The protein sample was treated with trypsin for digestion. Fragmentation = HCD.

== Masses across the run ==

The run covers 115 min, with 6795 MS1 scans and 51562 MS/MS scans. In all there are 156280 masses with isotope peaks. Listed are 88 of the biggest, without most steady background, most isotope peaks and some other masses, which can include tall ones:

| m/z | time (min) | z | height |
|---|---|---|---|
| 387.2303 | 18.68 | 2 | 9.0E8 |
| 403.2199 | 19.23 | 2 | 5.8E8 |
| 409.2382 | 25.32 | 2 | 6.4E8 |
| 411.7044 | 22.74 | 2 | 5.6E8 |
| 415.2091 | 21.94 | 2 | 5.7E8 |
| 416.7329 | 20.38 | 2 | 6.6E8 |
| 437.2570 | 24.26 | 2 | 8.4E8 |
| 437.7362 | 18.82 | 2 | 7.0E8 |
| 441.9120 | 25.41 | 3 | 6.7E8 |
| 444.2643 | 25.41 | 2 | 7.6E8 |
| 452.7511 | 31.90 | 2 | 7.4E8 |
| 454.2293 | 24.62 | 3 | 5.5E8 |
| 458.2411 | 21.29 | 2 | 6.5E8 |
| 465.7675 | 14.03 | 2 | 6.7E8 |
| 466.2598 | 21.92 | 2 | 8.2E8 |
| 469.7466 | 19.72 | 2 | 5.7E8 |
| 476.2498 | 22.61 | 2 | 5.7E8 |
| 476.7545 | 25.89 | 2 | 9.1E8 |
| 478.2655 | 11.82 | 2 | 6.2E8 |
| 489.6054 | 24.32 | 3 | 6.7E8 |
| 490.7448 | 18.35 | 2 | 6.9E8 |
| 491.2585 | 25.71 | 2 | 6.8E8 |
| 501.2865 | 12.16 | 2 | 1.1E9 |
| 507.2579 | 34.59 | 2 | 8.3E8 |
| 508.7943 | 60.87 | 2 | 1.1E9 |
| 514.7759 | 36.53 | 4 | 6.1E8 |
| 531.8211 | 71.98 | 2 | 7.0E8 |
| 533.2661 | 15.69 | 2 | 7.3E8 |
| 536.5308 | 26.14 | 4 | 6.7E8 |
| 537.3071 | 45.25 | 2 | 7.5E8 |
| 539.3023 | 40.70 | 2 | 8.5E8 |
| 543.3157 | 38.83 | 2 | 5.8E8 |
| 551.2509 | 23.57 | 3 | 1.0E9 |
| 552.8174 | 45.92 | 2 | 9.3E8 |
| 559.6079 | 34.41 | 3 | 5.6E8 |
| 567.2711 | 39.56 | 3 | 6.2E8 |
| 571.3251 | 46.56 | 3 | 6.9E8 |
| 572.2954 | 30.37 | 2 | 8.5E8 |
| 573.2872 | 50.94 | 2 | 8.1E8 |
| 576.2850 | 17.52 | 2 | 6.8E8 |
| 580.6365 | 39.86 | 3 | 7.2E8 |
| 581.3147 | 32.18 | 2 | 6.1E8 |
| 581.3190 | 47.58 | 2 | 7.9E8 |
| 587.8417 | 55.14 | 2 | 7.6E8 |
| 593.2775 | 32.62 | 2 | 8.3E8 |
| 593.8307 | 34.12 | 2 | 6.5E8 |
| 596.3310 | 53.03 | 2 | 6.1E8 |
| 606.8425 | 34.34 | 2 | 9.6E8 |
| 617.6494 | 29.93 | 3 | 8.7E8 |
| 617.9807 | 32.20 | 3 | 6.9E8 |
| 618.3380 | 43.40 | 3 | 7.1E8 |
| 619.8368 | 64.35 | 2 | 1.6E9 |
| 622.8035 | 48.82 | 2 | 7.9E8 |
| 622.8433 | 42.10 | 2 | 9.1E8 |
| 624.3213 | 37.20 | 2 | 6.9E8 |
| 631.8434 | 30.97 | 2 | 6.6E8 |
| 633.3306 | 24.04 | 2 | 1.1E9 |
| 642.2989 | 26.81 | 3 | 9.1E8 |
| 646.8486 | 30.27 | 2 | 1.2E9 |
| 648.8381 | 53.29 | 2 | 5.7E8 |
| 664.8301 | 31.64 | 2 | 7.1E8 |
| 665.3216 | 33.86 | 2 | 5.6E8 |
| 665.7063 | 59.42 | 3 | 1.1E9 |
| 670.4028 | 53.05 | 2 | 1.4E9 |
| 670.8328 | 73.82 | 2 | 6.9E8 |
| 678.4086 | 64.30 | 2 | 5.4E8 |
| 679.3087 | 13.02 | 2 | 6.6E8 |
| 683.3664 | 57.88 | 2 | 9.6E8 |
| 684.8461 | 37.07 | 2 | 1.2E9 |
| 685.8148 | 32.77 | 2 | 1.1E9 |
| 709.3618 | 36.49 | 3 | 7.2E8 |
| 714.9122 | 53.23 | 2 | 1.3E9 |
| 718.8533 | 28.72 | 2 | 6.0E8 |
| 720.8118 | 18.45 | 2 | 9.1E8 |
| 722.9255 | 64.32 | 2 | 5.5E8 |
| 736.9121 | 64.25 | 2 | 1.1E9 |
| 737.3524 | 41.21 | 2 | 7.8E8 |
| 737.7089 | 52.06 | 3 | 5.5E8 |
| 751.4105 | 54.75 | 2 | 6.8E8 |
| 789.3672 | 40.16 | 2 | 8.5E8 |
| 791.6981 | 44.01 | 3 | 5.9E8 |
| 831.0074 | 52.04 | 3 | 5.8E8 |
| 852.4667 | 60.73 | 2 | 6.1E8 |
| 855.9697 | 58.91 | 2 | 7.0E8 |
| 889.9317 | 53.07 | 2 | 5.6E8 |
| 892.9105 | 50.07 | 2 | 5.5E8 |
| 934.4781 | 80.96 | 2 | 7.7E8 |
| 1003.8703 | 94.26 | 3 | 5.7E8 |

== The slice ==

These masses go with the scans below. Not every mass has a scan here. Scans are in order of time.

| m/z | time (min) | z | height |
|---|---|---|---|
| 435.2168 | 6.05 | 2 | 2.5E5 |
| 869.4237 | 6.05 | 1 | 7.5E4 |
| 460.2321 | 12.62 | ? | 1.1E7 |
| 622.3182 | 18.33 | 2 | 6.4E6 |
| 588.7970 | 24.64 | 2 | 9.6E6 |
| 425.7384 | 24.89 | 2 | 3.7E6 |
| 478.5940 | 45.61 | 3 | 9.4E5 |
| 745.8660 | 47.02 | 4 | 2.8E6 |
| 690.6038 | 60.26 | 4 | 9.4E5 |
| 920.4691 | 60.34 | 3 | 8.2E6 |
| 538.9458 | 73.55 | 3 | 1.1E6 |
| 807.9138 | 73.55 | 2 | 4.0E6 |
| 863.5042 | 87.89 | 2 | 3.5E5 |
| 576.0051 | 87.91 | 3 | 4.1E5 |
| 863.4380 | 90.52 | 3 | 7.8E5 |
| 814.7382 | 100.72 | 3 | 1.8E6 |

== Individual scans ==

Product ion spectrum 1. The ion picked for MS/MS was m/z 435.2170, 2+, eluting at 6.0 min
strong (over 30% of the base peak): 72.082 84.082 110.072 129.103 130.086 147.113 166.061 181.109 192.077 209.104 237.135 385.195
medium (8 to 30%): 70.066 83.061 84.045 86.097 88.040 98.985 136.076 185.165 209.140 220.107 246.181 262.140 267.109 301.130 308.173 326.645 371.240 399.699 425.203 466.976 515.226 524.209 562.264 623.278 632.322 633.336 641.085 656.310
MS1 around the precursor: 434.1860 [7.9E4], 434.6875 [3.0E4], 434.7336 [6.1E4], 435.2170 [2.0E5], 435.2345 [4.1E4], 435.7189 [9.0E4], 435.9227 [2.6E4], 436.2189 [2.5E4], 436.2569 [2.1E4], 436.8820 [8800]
First choice: AHVHYDK
Est. probability: 99%
Identified fragments:
72.082 → immonium V
84.082 → immonium K-NH3
88.040 → immonium D
110.072 → immonium H
129.103 → y1-H2O
130.086 → y1-NH3
136.076 → immonium Y
147.113 → y1
181.109 → a2
209.104 → b2
209.140 → internal-HV-CO
237.135 → internal-HV
262.140 → y2
301.130 → internal-HY
308.173 → b3
399.699 → y6 2+
425.203 → y3
515.226 → internal-VHYD
562.264 → y4

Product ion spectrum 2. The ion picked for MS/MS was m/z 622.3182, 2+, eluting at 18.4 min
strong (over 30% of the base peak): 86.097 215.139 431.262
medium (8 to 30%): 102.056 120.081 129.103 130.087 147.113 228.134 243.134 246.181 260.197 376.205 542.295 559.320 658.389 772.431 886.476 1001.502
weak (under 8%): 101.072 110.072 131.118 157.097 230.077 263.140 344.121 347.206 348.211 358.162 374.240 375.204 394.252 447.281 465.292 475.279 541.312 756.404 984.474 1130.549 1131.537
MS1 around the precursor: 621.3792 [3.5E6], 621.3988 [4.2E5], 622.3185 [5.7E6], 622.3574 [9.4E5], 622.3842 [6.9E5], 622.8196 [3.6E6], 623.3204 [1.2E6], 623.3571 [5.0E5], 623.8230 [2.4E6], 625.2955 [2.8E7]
First choice: LEDNNVQGNLK
Est. probability: 99%
Identified fragments:
86.097 → immonium L/I
101.072 → immonium Q
102.056 → immonium E
129.103 → y1-H2O
130.087 → y1-NH3
147.113 → y1
215.139 → a2
228.134 → internal-VQ
230.077 → internal-DN
243.134 → b2
260.197 → y2
344.121 → internal-DNN
358.162 → b3
374.240 → y3
431.262 → y4
542.295 → y5-NH3
559.320 → y5
658.389 → y6
772.431 → y7
886.476 → y8
984.474 → y9-NH3
1001.502 → y9
1130.549 → y10

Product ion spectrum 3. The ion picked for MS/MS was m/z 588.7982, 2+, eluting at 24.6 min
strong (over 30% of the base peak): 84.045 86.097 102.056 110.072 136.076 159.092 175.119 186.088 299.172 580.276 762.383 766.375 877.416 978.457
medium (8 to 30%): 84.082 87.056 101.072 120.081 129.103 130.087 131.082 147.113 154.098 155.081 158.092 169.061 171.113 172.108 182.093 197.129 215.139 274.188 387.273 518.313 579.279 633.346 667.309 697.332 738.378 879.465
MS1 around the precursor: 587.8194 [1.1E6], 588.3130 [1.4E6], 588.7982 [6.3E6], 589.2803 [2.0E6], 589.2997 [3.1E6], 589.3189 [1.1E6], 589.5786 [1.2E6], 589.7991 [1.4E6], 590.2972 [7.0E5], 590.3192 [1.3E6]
First choice: VAATHVYEMR
Est. probability: 30%
Alternative assignments: something unlisted 70%
Identified fragments:
84.045 → immonium E-H2O
102.056 → immonium E
110.072 → immonium H
136.076 → immonium Y
158.092 → y1-NH3
171.113 → b2
175.119 → y1
580.276 → p-NH3 2+
697.332 → y5

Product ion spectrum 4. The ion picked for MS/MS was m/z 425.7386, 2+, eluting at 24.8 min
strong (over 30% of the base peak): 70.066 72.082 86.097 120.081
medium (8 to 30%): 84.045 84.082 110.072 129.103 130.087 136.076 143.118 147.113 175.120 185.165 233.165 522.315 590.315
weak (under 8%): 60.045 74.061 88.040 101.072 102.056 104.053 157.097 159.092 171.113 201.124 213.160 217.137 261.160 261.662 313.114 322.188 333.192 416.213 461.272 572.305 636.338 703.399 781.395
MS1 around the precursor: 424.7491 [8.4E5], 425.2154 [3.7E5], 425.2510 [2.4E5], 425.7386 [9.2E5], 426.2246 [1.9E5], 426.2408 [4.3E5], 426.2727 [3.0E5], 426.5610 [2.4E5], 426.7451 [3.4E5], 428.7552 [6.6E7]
First choice: FLEGSGIK
Est. probability: 85%
Alternative assignments: something unlisted 15%
Identified fragments:
60.045 → immonium S
84.045 → immonium E-H2O
84.082 → immonium K-NH3
86.097 → immonium L/I
102.056 → immonium E
120.081 → immonium F
129.103 → y1-H2O
130.087 → y1-NH3
143.118 → internal-GI-CO
147.113 → y1
171.113 → internal-GI
233.165 → a2
261.160 → b2
461.272 → y5
572.305 → y6-H2O
590.315 → y6
703.399 → y7

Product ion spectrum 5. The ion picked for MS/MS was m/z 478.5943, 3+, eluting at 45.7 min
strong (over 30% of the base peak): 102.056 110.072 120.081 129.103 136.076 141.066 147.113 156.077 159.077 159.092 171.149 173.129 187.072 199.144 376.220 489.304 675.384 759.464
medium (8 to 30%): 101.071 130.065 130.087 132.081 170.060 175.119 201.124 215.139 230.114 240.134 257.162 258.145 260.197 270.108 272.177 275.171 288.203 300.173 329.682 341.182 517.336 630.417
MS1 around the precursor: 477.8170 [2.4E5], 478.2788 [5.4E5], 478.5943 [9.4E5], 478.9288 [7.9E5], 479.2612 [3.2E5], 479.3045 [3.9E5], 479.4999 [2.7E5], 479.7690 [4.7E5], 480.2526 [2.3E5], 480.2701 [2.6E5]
First choice: GETVTGTIWITQK
Est. probability: 99%
Identified fragments:
101.071 → immonium Q
102.056 → immonium E
129.103 → y1-H2O
130.087 → y1-NH3
147.113 → y1
159.077 → a2
159.092 → immonium W
187.072 → b2
257.162 → y2-H2O
258.145 → y2-NH3
270.108 → b3-H2O
275.171 → y2
329.682 → y5-NH3 2+
376.220 → y3
489.304 → y4
675.384 → y5

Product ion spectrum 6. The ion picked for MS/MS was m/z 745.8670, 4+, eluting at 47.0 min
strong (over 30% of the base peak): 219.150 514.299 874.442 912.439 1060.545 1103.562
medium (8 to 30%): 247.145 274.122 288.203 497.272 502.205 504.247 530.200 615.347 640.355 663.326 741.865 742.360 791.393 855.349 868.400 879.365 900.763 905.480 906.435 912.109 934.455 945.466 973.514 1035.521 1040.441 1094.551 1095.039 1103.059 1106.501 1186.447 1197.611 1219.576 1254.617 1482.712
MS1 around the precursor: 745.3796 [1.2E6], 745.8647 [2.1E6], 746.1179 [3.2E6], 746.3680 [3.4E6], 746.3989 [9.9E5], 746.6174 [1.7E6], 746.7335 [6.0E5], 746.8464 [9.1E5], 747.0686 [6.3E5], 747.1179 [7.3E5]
First choice: FVNYDHPIQGDIVNNGHSVQMTPELR
Est. probability: 90%
Identified fragments:
219.150 → a2
247.145 → b2
288.203 → y2
497.272 → y4-NH3
514.299 → y4
530.200 → internal-NYDH
615.347 → y5
741.865 → y13 2+
742.360 → y13 2+ isotope
791.393 → y14 2+
874.442 → y7
912.109 → y24 3+
912.439 → y24 3+ isotope
973.514 → y8
1060.545 → y9
1094.551 → y20-NH3 2+
1103.059 → y20 2+
1103.562 → y20 2+ isotope
1197.611 → y10
1254.617 → y11
1482.712 → y13

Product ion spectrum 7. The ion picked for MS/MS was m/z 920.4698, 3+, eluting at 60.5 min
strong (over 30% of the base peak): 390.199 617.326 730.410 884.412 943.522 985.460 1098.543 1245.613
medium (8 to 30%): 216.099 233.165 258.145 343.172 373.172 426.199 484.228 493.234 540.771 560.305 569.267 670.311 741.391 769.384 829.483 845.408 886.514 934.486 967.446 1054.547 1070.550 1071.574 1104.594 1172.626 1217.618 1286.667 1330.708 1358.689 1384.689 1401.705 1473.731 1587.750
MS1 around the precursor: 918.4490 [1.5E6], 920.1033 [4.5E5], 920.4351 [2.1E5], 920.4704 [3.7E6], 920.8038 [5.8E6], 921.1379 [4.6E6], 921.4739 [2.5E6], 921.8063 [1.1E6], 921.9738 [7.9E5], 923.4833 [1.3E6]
First choice: GREPETVDTLFLDNTQGGVIGGINEK
Est. probability: 99%
Identified fragments:
216.099 → internal-NT
258.145 → y2-H2O
343.172 → b3
373.172 → y3-NH3
390.199 → y3
484.228 → b9-H2O 2+
493.234 → b9 2+
540.771 → b10-H2O 2+
560.305 → y5
569.267 → b5
617.326 → y6
670.311 → b6
730.410 → y7
741.391 → a7
769.384 → b7
829.483 → y8
884.412 → b8
943.522 → y10
967.446 → b9-H2O
985.460 → b9
1054.547 → y11-NH3
1070.550 → a10
1071.574 → y11
1098.543 → b10
1172.626 → y12
1217.618 → a11
1245.613 → b11
1286.667 → y13
1330.708 → a12
1358.689 → b12
1401.705 → y14
1473.731 → b13
1587.750 → b14

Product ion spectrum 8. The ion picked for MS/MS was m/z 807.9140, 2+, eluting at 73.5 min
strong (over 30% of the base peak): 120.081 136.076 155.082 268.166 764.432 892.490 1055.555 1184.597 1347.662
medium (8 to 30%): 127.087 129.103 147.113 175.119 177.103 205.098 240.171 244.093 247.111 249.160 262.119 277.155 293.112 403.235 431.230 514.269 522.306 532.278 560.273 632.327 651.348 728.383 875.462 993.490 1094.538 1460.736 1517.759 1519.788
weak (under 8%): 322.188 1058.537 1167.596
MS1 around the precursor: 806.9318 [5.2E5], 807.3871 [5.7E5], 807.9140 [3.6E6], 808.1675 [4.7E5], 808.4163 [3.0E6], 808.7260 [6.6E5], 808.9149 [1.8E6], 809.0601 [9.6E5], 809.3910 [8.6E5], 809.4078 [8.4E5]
First choice: PGLYEYQLESLFR
Est. probability: 99%
Identified fragments:
120.081 → immonium F
127.087 → a2
136.076 → immonium Y
155.082 → b2
175.119 → y1
240.171 → a3
249.160 → internal-LY-CO
268.166 → b3
277.155 → internal-LY
293.112 → internal-YE
322.188 → y2
403.235 → a4
431.230 → b4
522.306 → y4
532.278 → a5
560.273 → b5
651.348 → y5
764.432 → y6
875.462 → y7-NH3
892.490 → y7
1055.555 → y8
1184.597 → y9
1347.662 → y10
1460.736 → y11
1517.759 → y12

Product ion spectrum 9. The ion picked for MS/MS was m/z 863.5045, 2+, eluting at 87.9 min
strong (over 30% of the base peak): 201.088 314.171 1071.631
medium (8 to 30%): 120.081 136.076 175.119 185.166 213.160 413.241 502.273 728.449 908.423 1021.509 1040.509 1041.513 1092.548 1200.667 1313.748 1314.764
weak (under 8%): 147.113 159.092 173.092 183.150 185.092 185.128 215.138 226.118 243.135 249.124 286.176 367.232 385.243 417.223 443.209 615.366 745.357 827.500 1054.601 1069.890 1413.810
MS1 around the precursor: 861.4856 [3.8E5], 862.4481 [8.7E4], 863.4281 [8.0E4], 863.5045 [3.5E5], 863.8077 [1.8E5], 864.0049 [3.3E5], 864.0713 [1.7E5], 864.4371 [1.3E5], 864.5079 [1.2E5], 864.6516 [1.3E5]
First choice: AELVLEPFVLLAAANR
Est. probability: 99%
Identified fragments:
120.081 → immonium F
173.092 → a2
175.119 → y1
185.128 → internal-LA
185.166 → internal-LV-CO
201.088 → b2
213.160 → internal-LV
215.138 → internal-EL-CO
243.135 → internal-EL
286.176 → a3
314.171 → b3
385.243 → a4
413.241 → b4
502.273 → y5
615.366 → y6
728.449 → y7
827.500 → y8
1054.601 → y10-NH3
1071.631 → y10
1200.667 → y11
1313.748 → y12

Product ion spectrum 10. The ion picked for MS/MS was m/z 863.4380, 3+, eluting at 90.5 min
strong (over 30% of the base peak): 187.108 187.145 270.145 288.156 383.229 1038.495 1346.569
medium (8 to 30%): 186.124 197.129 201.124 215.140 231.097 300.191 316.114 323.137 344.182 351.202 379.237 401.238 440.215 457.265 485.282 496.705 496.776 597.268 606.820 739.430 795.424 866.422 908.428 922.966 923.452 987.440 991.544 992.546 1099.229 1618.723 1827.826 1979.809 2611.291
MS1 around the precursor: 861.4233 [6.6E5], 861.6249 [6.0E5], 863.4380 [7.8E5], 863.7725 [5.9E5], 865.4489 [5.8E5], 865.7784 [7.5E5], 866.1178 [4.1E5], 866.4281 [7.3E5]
First choice: SVTLITELISGKPFDFQDMDGFK
Est. probability: 90%
Identified fragments:
186.124 → internal-GK
187.108 → b2
187.145 → internal-TL-CO
197.129 → internal-TL-H2O
201.124 → internal-VT
215.140 → internal-TL
231.097 → internal-TE
270.145 → b3-H2O
288.156 → b3
344.182 → internal-ITE
351.202 → y3
383.229 → b4-H2O
401.238 → b4
457.265 → internal-LITE
597.268 → y5
866.422 → y15 2+
922.966 → y16 2+
987.440 → y8
1346.569 → y11
1618.723 → y14
1827.826 → y16-NH3

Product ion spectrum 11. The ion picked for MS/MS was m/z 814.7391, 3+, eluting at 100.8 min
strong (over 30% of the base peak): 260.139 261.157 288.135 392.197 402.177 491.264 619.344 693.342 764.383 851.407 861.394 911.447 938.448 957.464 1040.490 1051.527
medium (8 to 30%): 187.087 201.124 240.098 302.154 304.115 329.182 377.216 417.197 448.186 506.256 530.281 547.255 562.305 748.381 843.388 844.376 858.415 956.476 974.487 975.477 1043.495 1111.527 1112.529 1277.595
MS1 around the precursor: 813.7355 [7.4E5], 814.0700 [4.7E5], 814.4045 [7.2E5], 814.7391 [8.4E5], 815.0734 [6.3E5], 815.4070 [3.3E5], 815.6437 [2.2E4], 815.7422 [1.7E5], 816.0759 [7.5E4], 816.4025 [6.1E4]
First choice: TWNMSQLLSTDLLSSAMAVMNK with an M+1 precursor
Est. probability: 99%
Identified fragments:
201.124 → internal-LS
260.139 → a2
261.157 → y2
288.135 → b2
302.154 → internal-MAV
304.115 → internal-STD
329.182 → internal-SQL
392.197 → y3
402.177 → b3
417.197 → y8-H2O 2+
491.264 → y4
562.305 → y5
693.342 → y6
764.383 → y7
843.388 → b7-H2O
844.376 → b7-NH3
851.407 → y8
861.394 → b7
938.448 → y9
956.476 → b8-H2O
957.464 → b8-NH3
974.487 → b8
1043.495 → b9-H2O
1051.527 → y10
1277.595 → b11

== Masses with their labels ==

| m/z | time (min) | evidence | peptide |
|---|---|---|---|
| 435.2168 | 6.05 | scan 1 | AHVHYDK |
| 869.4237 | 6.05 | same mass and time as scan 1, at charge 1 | AHVHYDK |
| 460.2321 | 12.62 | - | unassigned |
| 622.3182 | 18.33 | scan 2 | LEDNNVQGNLK |
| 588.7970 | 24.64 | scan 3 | VAATHVYEMR (only a guess) |
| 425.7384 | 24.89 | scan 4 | FLEGSGIK |
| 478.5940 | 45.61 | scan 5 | GETVTGTIWITQK |
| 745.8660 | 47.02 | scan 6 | FVNYDHPIQGDIVNNGHSVQMTPELR |
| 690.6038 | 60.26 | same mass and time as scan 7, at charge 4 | GREPETVDTLFLDNTQGGVIGGINEK |
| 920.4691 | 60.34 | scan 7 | GREPETVDTLFLDNTQGGVIGGINEK |
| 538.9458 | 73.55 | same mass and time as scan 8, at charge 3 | PGLYEYQLESLFR |
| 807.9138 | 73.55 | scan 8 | PGLYEYQLESLFR |
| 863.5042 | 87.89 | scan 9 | AELVLEPFVLLAAANR |
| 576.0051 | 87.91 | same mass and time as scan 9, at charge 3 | AELVLEPFVLLAAANR |
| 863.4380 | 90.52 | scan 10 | SVTLITELISGKPFDFQDMDGFK |
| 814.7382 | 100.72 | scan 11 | TWNMSQLLSTDLLSSAMAVMNK with an M+1 precursor |